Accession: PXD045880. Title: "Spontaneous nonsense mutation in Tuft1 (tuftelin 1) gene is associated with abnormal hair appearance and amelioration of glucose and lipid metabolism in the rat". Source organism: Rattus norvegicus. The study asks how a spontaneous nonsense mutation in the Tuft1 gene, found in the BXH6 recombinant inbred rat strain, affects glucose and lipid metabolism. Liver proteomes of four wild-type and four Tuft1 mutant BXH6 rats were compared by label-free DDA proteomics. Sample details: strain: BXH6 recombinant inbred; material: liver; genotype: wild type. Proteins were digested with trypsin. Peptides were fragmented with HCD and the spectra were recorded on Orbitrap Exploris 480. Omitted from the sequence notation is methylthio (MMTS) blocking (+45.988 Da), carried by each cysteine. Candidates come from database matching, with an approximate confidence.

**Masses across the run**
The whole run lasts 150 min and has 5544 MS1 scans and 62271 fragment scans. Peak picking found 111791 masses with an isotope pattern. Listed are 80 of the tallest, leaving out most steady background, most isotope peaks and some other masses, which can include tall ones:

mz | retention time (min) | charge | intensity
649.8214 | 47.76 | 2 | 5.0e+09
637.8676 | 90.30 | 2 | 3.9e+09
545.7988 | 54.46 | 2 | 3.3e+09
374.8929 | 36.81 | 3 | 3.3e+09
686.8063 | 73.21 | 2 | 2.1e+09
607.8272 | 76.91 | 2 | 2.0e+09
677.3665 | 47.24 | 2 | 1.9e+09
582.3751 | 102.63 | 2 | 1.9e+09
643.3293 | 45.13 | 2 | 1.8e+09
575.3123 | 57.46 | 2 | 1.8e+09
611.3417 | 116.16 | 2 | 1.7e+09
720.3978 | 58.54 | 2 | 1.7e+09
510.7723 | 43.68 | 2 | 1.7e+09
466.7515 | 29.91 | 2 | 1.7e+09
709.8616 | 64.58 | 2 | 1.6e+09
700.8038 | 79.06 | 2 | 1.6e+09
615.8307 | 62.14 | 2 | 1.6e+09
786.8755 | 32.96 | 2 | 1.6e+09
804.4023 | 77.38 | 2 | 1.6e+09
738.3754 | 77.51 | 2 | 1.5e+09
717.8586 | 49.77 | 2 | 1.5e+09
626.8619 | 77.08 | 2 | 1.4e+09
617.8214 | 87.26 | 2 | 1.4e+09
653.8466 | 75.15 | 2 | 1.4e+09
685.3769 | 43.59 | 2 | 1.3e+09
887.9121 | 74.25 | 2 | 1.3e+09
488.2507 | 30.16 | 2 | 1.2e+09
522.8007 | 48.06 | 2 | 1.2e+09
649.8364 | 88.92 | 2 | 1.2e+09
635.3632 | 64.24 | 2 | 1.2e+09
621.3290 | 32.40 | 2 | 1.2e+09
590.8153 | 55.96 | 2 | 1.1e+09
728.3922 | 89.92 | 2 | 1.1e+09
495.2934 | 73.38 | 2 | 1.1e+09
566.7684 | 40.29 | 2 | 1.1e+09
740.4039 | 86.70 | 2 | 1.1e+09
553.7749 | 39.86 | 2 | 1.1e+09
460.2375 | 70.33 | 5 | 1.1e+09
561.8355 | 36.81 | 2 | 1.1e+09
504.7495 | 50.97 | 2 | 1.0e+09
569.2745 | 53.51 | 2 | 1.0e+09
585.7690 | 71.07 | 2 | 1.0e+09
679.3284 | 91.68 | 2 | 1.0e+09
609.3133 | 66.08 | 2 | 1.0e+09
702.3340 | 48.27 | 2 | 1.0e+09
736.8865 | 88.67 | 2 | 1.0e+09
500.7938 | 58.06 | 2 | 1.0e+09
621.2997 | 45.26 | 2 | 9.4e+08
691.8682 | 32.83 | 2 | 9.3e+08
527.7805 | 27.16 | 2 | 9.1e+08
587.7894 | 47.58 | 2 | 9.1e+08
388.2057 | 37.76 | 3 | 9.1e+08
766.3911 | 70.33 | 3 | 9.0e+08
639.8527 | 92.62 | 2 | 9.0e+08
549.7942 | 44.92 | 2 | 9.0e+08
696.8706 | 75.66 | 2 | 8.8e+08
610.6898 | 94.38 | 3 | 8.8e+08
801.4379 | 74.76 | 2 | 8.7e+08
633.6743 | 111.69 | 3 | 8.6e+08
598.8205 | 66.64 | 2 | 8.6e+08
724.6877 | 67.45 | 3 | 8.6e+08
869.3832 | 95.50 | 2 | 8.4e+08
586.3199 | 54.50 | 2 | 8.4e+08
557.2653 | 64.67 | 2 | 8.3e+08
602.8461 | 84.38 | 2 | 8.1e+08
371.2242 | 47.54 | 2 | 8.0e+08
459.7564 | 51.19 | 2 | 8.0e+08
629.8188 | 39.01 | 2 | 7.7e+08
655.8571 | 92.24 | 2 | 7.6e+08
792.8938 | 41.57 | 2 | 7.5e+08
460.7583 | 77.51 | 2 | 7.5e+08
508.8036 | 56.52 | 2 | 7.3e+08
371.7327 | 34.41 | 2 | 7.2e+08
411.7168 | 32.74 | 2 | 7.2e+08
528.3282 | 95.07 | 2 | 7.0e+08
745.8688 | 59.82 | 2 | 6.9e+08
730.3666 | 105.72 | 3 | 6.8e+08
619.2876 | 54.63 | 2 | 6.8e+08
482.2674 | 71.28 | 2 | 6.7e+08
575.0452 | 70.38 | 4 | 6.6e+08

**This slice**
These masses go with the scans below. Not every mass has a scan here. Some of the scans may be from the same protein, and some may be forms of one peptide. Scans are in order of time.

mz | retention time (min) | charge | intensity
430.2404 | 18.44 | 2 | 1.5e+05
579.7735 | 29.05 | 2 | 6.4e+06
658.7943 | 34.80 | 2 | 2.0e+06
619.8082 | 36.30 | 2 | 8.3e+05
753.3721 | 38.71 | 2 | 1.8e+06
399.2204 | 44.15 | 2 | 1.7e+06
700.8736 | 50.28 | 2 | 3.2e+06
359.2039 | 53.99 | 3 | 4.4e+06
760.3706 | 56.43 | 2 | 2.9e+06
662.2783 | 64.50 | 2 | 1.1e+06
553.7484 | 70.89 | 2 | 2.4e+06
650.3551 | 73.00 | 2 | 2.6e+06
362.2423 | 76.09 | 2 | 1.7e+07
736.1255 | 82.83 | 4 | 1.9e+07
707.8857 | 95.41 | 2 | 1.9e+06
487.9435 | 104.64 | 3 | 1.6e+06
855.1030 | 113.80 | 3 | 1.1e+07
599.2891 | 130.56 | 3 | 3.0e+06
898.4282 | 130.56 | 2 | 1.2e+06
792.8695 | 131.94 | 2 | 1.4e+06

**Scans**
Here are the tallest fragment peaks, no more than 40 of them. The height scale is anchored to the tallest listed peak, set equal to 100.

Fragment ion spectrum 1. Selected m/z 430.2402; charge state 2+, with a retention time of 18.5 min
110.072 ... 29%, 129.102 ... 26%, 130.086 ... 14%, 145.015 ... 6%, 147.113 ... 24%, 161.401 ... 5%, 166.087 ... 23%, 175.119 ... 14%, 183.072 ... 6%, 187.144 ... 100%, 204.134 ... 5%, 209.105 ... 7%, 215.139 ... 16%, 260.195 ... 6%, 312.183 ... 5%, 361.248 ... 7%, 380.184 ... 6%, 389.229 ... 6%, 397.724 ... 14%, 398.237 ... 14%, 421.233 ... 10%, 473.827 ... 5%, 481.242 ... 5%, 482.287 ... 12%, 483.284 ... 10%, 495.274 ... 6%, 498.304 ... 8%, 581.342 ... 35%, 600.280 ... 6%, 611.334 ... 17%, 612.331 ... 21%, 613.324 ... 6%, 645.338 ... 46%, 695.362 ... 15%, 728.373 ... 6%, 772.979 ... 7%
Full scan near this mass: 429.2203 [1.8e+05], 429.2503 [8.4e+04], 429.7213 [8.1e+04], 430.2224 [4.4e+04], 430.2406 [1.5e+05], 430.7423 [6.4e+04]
Best match: TIM(+15.99)HTIK - 0.99
From: peptidylprolyl isomerase (Fkbp15, A0A8I5ZXY2)
Fragment ions: Imm-H (110.072); y1-H2O (129.102); y1-NH3 (130.086); y1 (147.113); a2 (187.144); b2 (215.139); y2 (260.195); y3 (361.248); prec-CH4SO++ (398.237); prec-H2O++ (421.233); y4 (498.304); y5-CH4SO (581.342); b5 (600.280); y5 (645.338); b6-H2O (695.362)

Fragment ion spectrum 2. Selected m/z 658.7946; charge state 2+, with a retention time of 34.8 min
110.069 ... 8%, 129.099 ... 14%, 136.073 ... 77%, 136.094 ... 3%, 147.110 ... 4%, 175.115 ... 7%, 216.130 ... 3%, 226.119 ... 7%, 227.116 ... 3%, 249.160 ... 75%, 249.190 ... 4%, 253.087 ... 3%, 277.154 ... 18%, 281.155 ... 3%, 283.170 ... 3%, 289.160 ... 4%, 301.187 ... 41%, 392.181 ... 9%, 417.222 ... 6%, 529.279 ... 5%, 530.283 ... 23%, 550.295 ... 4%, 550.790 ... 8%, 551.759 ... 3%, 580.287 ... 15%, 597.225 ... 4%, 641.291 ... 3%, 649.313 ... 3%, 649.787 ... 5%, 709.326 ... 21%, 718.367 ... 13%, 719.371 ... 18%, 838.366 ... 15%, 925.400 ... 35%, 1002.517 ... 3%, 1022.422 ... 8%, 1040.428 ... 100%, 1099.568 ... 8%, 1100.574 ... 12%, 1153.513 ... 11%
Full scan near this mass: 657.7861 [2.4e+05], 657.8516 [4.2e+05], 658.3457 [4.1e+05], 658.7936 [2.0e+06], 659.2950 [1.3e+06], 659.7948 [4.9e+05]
Best match: YLDSEEYQNR - 0.99
From: Small ribosomal subunit protein mS40 (Mrps18b, F6Q5K7)
Fragment ions: a2 (249.160); b2 (277.154); y2 (289.160); b3 (392.181); y3 (417.222); y4 (580.287); prec-H2O++ (649.787); y5 (709.326); y6 (838.366); y7 (925.400); y8-H2O (1022.422); y8 (1040.428); y9 (1153.513)

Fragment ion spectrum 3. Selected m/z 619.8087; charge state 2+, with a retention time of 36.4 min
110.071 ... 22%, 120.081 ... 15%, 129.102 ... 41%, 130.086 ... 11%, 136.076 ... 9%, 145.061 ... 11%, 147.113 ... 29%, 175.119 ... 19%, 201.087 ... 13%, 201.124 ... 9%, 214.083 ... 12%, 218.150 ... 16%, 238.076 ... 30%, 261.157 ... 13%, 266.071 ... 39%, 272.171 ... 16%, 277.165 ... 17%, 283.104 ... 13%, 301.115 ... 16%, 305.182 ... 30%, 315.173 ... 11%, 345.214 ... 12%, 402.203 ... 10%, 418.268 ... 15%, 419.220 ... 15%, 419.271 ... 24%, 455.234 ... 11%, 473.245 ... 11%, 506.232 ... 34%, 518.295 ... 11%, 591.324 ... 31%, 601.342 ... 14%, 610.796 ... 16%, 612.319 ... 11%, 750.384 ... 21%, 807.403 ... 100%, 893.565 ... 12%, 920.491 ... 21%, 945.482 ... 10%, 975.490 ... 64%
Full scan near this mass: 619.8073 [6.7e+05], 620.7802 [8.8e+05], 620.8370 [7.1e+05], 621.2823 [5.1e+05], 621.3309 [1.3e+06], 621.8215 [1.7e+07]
Best match: GSSSLGMTVSANK - 0.99
From: Multiple PDZ domain protein (Mpdz, O55164)
Fragment ions: y1-H2O (129.102); y1-NH3 (130.086); b2 (145.061); y1 (147.113); b3-H2O (214.083); y2 (261.157); b4-H2O (301.115); y4-NH3 (402.203); y4 (419.220); y5 (518.295); prec-H2O++ (610.796); y7 (750.384); y8 (807.403); y9 (920.491)

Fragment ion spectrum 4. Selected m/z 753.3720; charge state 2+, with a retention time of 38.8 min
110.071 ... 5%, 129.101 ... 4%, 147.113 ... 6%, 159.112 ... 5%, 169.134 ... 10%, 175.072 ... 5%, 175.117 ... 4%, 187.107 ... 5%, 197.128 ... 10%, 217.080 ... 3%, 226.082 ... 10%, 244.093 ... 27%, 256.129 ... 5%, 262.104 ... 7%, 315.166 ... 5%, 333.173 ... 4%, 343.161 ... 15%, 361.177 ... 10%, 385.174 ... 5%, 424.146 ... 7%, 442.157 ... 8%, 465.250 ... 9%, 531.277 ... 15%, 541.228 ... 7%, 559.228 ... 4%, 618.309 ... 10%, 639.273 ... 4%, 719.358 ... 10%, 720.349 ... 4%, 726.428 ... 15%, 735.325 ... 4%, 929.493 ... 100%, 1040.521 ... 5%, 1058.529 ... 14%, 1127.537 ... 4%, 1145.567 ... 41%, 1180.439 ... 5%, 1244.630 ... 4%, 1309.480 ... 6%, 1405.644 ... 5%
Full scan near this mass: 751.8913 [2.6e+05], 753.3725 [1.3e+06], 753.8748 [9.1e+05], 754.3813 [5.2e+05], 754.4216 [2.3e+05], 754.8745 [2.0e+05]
Best match: SSSVSEPLTSPDTAK - 0.99
From: peptidylprolyl isomerase (Fkbp15, A0A8I5ZXY2)
Fragment ions: y1-H2O (129.101); y1 (147.113); int(SV-CO) (159.112); b2 (175.072); int(SV) (187.107); int(SE) (217.080); b3-H2O (244.093); b3 (262.104); b4-H2O (343.161); int(PDTA) (385.174); y9++ (465.250); y5 (531.277); y6 (618.309); y7 (719.358); y9 (929.493); y10-H2O (1040.521); y10 (1058.529); y11 (1145.567); y12 (1244.630)

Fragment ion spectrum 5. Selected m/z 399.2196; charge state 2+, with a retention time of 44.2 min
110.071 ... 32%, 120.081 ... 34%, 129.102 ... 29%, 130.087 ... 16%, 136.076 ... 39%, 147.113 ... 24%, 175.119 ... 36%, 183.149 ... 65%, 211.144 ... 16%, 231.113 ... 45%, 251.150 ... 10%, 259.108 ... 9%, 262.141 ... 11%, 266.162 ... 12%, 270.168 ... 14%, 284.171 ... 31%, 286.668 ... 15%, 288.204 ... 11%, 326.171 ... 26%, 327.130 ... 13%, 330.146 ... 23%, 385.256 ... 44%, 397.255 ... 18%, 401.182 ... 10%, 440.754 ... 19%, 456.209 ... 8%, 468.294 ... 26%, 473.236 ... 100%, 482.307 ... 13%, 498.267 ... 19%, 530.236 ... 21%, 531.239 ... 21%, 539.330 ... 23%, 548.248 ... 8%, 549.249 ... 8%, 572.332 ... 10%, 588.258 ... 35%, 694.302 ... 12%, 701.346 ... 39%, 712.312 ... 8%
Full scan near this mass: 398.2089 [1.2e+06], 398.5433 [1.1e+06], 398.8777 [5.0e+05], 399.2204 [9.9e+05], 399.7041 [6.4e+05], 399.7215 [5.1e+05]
Best match: (-17.03)-QFAAIHK - 0.99
From: Ubiquitin conjugation factor E4 A (Ube4a, Q6P7A2)
Fragment ions: Imm-H (110.071); Imm-F (120.081); y1-H2O (129.102); y1-NH3 (130.087); y1 (147.113); a2 (231.113); b2 (259.108); y2-H2O (266.162); y5++ (270.168); y2 (284.171); b3 (330.146); y3 (397.255); b4 (401.182); y4 (468.294); y5 (539.330)

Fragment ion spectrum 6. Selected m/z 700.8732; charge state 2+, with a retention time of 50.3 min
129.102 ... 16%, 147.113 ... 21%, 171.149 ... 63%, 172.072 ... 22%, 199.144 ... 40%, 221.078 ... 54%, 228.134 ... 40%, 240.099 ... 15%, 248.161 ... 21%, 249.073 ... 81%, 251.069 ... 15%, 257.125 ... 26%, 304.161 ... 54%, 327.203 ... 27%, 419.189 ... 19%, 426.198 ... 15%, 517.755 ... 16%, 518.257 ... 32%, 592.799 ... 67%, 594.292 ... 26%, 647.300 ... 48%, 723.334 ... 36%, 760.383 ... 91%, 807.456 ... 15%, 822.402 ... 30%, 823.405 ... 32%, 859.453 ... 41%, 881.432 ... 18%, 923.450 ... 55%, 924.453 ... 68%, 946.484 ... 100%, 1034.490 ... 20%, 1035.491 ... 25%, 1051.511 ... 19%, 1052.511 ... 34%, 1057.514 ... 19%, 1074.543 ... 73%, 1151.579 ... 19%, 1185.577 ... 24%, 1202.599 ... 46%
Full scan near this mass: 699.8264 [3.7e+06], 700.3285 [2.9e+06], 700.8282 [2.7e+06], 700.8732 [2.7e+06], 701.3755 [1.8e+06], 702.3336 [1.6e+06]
Best match: VVQQSVLEVDER - 0.99
From: Protein Z-dependent protease inhibitor (Serpina10, Q62975)
Fragment ions: a2 (171.149); b2 (199.144); int(VQ) (228.134); int(QQ) (257.125); y2 (304.161); b3 (327.203); y3 (419.189); y4 (518.257); y10-H2O++ (592.799); y5 (647.300); y6 (760.383); y7 (859.453); y8 (946.484); y9-NH3 (1057.514); y9 (1074.543); y10-NH3 (1185.577); y10 (1202.599)
Apparently also in the isolation window: VCVQTVESGAMTK/2 at m/z 699.83, with y1 (147.113); y2 (248.161); b2 (249.073); y6 (594.292); y7 (723.334); y8 (822.402); y9 (923.450); y10 (1051.511)

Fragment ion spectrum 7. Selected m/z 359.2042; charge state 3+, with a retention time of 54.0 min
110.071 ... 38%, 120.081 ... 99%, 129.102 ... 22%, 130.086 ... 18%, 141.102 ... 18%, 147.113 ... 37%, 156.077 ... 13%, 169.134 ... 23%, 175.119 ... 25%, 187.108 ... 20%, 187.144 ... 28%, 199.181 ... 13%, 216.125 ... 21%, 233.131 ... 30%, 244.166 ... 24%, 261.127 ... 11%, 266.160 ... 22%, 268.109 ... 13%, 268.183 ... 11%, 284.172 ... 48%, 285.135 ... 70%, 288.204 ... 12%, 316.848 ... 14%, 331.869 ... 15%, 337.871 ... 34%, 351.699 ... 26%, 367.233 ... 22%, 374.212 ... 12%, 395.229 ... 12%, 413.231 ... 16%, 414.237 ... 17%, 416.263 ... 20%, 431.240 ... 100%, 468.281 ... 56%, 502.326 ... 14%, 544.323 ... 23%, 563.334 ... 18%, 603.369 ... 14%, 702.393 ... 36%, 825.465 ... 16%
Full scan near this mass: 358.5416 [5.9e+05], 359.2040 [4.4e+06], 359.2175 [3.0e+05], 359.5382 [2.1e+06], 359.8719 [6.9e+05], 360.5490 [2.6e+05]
Best match: M(+15.99)LIGTIFHK - 0.99
From: Serum paraoxonase/lactonase 3 (Pon3, Q68FP2)
Fragment ions: Imm-H (110.071); Imm-F (120.081); y1-H2O (129.102); y1-NH3 (130.086); y1 (147.113); y3++ (216.125); a2 (233.131); b2 (261.127); y2-H2O (266.160); y2 (284.172); int(FH) (285.135); prec-CH4SO+++ (337.871); y6++ (351.699); b4-CH4SO (367.233); b3 (374.212); y3-H2O (413.231); b5-CH4SO (468.281); y4 (544.323); y6 (702.393)

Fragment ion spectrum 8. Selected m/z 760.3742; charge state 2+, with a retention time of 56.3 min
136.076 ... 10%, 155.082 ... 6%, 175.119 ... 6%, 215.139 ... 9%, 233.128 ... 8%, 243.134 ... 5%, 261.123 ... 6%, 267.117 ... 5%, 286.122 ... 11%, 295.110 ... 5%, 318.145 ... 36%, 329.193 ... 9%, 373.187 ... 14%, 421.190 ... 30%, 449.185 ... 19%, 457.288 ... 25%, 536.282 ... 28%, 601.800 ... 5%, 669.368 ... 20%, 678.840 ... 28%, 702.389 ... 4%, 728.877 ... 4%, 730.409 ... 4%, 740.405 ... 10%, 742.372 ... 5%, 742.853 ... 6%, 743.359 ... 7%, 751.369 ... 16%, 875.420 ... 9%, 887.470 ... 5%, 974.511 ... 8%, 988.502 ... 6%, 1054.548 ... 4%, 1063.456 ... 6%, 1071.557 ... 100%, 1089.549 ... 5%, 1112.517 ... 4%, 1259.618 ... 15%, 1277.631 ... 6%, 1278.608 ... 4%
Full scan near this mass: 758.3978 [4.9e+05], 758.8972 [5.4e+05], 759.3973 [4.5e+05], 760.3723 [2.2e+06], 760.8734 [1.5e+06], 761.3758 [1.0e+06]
Best match: YPGMPSFAPDKPGR - 0.99
From: Serum paraoxonase/lactonase 3 (Pon3, Q68FP2)
Fragment ions: Imm-Y (136.076); int(PG) (155.082); y1 (175.119); a2 (233.128); b2 (261.123); int(PGM) (286.122); b3 (318.145); y3 (329.193); a4 (421.190); b4 (449.185); y4 (457.288); y10++ (536.282); y11++ (601.800); y6 (669.368); y13++ (678.840); y7 (740.405); prec-H2O++ (751.369); y8 (887.470); y9 (974.511); b10 (1063.456); y10 (1071.557); y12 (1259.618)

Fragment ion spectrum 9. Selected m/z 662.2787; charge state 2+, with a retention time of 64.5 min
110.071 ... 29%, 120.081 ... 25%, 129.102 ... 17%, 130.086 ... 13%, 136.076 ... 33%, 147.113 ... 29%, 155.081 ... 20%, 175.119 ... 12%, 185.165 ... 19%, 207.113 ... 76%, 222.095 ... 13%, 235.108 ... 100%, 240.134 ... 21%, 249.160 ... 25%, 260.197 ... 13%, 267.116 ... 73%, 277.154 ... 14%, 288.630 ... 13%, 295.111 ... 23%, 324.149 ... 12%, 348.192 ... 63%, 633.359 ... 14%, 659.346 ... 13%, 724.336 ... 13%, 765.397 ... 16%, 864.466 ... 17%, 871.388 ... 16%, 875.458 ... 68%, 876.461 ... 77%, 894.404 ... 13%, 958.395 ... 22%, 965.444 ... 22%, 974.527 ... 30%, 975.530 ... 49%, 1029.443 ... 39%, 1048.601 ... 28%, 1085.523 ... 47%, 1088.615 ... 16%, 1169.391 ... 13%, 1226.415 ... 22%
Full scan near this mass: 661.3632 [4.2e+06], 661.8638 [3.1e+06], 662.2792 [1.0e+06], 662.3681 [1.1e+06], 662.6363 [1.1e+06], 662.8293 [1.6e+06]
Best match: MYASM(+15.99)SDCLIK - 0.99
From: Mitochondrial glutamate carrier 1 (Slc25a22, A0A0G2K5L2)
Fragment ions: y1-H2O (129.102); y1-NH3 (130.086); Imm-Y (136.076); y1 (147.113); y2 (260.197); a2 (267.116); b2 (295.111); y6 (724.336); y8-CH4SO (894.404); y9-CH4SO (965.444); y9 (1029.443)
Apparently also in the isolation window: SFLVGNAAQSLSK/2 at m/z 661.36, with b2 (235.108); b3 (348.192); y6 (633.359); y9 (875.458); y10 (974.527)

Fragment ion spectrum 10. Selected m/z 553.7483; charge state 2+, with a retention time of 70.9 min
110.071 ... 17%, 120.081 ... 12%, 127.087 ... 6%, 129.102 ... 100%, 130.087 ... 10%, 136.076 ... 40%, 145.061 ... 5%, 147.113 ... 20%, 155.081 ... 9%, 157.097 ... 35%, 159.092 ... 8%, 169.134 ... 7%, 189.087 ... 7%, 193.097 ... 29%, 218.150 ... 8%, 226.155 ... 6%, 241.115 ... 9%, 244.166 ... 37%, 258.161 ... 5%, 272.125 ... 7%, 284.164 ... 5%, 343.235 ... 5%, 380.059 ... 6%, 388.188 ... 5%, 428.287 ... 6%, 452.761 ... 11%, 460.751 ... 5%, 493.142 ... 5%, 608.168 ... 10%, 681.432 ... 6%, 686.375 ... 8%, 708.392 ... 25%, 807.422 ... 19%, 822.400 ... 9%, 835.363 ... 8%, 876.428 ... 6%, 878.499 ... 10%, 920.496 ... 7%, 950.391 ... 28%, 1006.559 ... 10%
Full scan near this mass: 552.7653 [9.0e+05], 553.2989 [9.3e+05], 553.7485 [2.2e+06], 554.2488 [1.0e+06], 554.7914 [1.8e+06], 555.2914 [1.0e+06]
Best match: GVDCDIDVPK - 0.99
From: Tyrosine-protein phosphatase non-receptor type 11 (Ptpn11, P41499)
Fragment ions: a2 (129.102); y1-NH3 (130.087); y1 (147.113); b2 (157.097); y2-H2O (226.155); y2 (244.166); b3 (272.125); y3 (343.235); int(DCD) (380.059); int(DCDI) (493.142); y6 (686.375); y7 (835.363); y8 (950.391)

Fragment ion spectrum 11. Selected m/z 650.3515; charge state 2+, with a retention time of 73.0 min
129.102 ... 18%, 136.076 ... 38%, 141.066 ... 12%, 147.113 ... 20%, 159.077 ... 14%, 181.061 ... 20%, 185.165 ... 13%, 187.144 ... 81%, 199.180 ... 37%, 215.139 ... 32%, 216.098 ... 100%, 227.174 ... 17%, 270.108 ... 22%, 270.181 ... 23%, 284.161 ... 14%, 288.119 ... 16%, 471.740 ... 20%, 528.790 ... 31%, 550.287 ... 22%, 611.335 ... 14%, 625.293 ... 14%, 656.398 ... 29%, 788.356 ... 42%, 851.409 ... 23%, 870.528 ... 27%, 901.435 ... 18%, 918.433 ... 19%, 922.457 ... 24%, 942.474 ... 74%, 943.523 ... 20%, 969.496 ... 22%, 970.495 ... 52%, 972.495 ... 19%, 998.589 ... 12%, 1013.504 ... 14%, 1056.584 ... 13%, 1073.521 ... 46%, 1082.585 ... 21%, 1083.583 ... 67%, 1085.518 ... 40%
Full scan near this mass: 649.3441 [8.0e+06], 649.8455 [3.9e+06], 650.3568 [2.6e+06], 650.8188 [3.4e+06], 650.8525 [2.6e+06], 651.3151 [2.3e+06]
Best match: LITAIYTDYAR - 0.99
From: WD repeat domain 11 (Wdr11, A0A8I6ACB1)
Fragment ions: Imm-Y (136.076); a2 (199.180); b2 (227.174); y5 (625.293); y6 (788.356); y7 (901.435); y9 (1073.521)

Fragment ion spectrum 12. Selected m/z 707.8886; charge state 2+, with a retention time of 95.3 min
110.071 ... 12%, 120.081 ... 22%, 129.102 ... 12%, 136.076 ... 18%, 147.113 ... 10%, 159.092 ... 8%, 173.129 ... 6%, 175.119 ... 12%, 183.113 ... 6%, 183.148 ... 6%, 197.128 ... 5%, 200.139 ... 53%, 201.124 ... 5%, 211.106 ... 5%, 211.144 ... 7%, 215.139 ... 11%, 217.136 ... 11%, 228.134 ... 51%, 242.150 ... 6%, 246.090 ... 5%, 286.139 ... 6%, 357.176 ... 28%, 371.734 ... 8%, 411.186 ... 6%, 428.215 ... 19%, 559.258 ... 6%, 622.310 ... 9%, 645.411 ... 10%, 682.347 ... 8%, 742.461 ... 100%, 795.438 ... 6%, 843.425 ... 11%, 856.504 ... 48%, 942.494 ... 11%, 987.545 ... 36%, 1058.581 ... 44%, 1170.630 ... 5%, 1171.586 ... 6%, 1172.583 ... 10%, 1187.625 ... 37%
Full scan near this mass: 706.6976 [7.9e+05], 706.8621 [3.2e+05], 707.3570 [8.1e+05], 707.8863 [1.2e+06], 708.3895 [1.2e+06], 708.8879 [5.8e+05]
Best match: NLEAMNPPLFLR - 0.90
From: Ubiquitin conjugation factor E4 A (Ube4a, Q6P7A2)
Fragment ions: Imm-F (120.081); y1 (175.119); int(PL-CO) (183.148); a2 (200.139); b2-NH3 (211.106); int(PL) (211.144); b2 (228.134); int(MN) (246.090); b3 (357.176); y6++ (371.734); b4-NH3 (411.186); b4 (428.215); b5 (559.258); y5 (645.411); y6 (742.461); y7 (856.504); y8 (987.545); y9 (1058.581); y10 (1187.625)

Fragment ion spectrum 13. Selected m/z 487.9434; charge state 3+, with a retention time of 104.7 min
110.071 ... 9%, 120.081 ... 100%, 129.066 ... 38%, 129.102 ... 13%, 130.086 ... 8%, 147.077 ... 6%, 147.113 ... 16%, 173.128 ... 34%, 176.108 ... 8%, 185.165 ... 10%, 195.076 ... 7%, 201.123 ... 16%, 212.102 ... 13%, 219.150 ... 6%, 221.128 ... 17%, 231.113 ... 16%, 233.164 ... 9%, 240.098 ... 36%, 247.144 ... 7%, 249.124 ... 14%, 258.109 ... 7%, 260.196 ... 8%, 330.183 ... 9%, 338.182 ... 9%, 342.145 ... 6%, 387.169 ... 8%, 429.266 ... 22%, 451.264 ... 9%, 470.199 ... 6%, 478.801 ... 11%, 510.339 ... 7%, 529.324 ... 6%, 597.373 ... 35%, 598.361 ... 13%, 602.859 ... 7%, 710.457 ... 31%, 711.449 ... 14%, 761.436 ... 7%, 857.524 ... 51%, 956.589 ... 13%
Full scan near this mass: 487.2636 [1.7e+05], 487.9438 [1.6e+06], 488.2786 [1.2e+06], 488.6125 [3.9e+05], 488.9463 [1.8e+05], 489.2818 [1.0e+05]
Best match: EQFTVFLSHLLK - 0.99
From: MTOR-associated protein MEAK7 (Meak7, A0ABK0LQB5)
Fragment ions: Imm-H (110.071); Imm-F (120.081); y1-H2O (129.102); y1-NH3 (130.086); y1 (147.113); int(TV-CO) (173.128); int(TV) (201.123); int(VF-CO) (219.150); int(FT-CO) (221.128); int(FT-H2O) (231.113); b2-H2O (240.098); int(VF) (247.144); int(FT) (249.124); b2 (258.109); y2 (260.196); int(LSH) (338.182); b3-H2O (387.169); y7++ (429.266); int(LSHL) (451.264); y8++ (478.801); y4 (510.339); y9++ (529.324); y5 (597.373); y10++ (602.859); y6 (710.457); y7 (857.524); y8 (956.589)

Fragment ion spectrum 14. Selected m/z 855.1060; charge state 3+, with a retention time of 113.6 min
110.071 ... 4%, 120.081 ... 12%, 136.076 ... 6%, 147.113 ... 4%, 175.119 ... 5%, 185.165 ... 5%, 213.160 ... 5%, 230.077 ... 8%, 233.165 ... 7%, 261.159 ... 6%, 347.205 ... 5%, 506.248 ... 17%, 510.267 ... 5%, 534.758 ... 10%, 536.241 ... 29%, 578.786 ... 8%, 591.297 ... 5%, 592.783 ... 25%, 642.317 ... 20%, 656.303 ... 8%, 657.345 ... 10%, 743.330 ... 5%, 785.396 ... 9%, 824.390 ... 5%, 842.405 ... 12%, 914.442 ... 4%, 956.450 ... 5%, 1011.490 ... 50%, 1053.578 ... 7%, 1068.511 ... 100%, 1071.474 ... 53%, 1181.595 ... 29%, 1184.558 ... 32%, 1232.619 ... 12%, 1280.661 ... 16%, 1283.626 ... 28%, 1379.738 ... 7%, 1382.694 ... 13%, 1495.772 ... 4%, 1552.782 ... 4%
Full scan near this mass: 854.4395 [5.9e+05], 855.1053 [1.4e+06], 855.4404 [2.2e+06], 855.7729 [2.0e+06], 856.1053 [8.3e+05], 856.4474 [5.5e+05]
Best match: HELFESVNDIVVLGPEQFYATR - 0.99
From: Serum paraoxonase/lactonase 3 (Pon3, Q68FP2)
Fragment ions: Imm-H (110.071); Imm-F (120.081); Imm-Y (136.076); y1 (175.119); int(IV-CO) (185.165); int(IV) (213.160); int(ND) (230.077); int(LF-CO) (233.165); int(LF) (261.159); y3 (347.205); y8++ (506.248); y4 (510.267); y9++ (534.758); b9++ (536.241); y10++ (591.297); b10++ (592.783); b11++ (642.317); b5 (656.303); b6 (743.330); y6 (785.396); b7-H2O (824.390); b7 (842.405); y7 (914.442); b8 (956.450); y8 (1011.490); y9 (1068.511); b9 (1071.474); y10 (1181.595); b10 (1184.558); y11 (1280.661); b11 (1283.626); y12 (1379.738); b12 (1382.694); b13 (1495.772)

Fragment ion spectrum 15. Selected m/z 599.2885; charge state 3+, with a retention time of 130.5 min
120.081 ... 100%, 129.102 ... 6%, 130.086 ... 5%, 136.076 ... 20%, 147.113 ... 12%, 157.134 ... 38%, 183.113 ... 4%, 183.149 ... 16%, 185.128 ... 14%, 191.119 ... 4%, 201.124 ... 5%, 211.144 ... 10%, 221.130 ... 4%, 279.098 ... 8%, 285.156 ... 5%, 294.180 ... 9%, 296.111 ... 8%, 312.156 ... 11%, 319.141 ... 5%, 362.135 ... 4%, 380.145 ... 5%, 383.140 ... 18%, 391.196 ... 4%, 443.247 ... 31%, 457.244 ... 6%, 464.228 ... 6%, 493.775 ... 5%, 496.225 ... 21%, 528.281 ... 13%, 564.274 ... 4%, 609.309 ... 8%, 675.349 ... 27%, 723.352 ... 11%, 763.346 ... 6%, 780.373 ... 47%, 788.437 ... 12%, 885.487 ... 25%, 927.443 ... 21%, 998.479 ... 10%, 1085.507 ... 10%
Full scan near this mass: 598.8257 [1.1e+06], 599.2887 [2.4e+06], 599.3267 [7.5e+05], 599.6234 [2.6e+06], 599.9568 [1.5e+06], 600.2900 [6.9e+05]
Best match: ALYDTFSAFGNILSCK - 0.99
From: Polyadenylate-binding protein 1 (Pabpc1, Q9EPH8)
Fragment ions: Imm-F (120.081); y1-H2O (129.102); y1-NH3 (130.086); Imm-Y (136.076); y1 (147.113); a2 (157.134); int(LS-H2O) (183.113); b2 (185.128); int(LS) (201.124); int(YD) (279.098); int(GNI) (285.156); y2 (296.111); int(FGN) (319.141); int(YDT-H2O) (362.135); int(YDT) (380.145); y3 (383.140); y8++ (464.228); y4 (496.225); y5 (609.309); y6 (723.352); y7-NH3 (763.346); y7 (780.373); y8 (927.443); y9 (998.479); y10 (1085.507)

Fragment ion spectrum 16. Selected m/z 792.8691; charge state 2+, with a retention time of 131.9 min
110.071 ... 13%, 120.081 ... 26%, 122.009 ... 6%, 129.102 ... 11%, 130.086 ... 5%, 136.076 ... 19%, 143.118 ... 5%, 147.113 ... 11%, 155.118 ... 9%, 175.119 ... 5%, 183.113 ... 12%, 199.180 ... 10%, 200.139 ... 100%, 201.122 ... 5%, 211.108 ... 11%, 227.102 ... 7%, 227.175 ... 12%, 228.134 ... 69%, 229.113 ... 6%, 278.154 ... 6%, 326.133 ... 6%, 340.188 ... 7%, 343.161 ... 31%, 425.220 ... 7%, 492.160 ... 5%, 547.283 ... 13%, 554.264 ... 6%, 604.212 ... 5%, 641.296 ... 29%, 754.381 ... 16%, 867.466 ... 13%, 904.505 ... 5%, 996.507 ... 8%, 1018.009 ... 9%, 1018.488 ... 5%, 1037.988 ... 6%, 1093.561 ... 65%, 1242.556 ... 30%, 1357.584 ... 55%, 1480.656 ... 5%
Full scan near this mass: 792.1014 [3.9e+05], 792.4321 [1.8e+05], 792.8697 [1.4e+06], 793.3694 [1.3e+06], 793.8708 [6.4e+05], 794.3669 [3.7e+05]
Best match: NLDCPELISEFMK - 0.90
From: Cbx5 protein (Cbx5, B2RYU7)
Fragment ions: Imm-F (120.081); y1-H2O (129.102); y1-NH3 (130.086); y1 (147.113); int(IS-H2O) (183.113); int(LI-CO) (199.180); a2 (200.139); int(IS) (201.122); b2-NH3 (211.108); int(PE) (227.102); int(LI) (227.175); b2 (228.134); y2 (278.154); b3-NH3 (326.133); int(PEL) (340.188); b3 (343.161); y3 (425.220); b4 (492.160); y9++ (547.283); y4 (554.264); y5 (641.296); y6 (754.381); y7 (867.466); y8 (996.507); y9 (1093.561); y10 (1242.556); y11 (1357.584)

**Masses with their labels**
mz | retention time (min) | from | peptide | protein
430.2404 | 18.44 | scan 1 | TIM(+15.99)HTIK | Fkbp15
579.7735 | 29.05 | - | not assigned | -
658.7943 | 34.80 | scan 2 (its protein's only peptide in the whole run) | YLDSEEYQNR | Mrps18b (rests on one peptide)
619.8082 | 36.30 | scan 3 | GSSSLGMTVSANK | Mpdz
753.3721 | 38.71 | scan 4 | SSSVSEPLTSPDTAK | Fkbp15
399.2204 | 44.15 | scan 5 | (-17.03)-QFAAIHK | Ube4a
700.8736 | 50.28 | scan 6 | VVQQSVLEVDER | Serpina10
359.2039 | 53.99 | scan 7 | M(+15.99)LIGTIFHK | Pon3
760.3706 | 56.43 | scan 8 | YPGMPSFAPDKPGR | Pon3
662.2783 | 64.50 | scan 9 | MYASM(+15.99)SDCLIK | Slc25a22
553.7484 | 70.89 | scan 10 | GVDCDIDVPK | Ptpn11
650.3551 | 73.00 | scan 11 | LITAIYTDYAR | Wdr11
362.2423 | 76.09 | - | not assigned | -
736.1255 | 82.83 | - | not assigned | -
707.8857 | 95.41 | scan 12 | NLEAMNPPLFLR | Ube4a
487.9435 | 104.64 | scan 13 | EQFTVFLSHLLK | Meak7
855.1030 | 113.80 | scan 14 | HELFESVNDIVVLGPEQFYATR | Pon3
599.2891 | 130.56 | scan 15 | ALYDTFSAFGNILSCK | Pabpc1
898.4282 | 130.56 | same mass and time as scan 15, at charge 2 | ALYDTFSAFGNILSCK | Pabpc1
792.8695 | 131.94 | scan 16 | NLDCPELISEFMK | Cbx5

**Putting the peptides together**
- Scans 1 and 4: 2 peptides of peptidylprolyl isomerase (Fkbp15, A0A8I5ZXY2). These scans cover residues 319-333 and 886-892 of its 1187 residues.
- Scans 5 and 12: 2 peptides of Ubiquitin conjugation factor E4 A (Ube4a, Q6P7A2). These scans cover residues 27-33 and 775-786 of its 1066 residues.
- Scans 7, 8 and 14: 3 peptides of Serum paraoxonase/lactonase 3 (Pon3, Q68FP2). These scans cover residues 71-84, 160-181 and 340-348 of its 354 residues.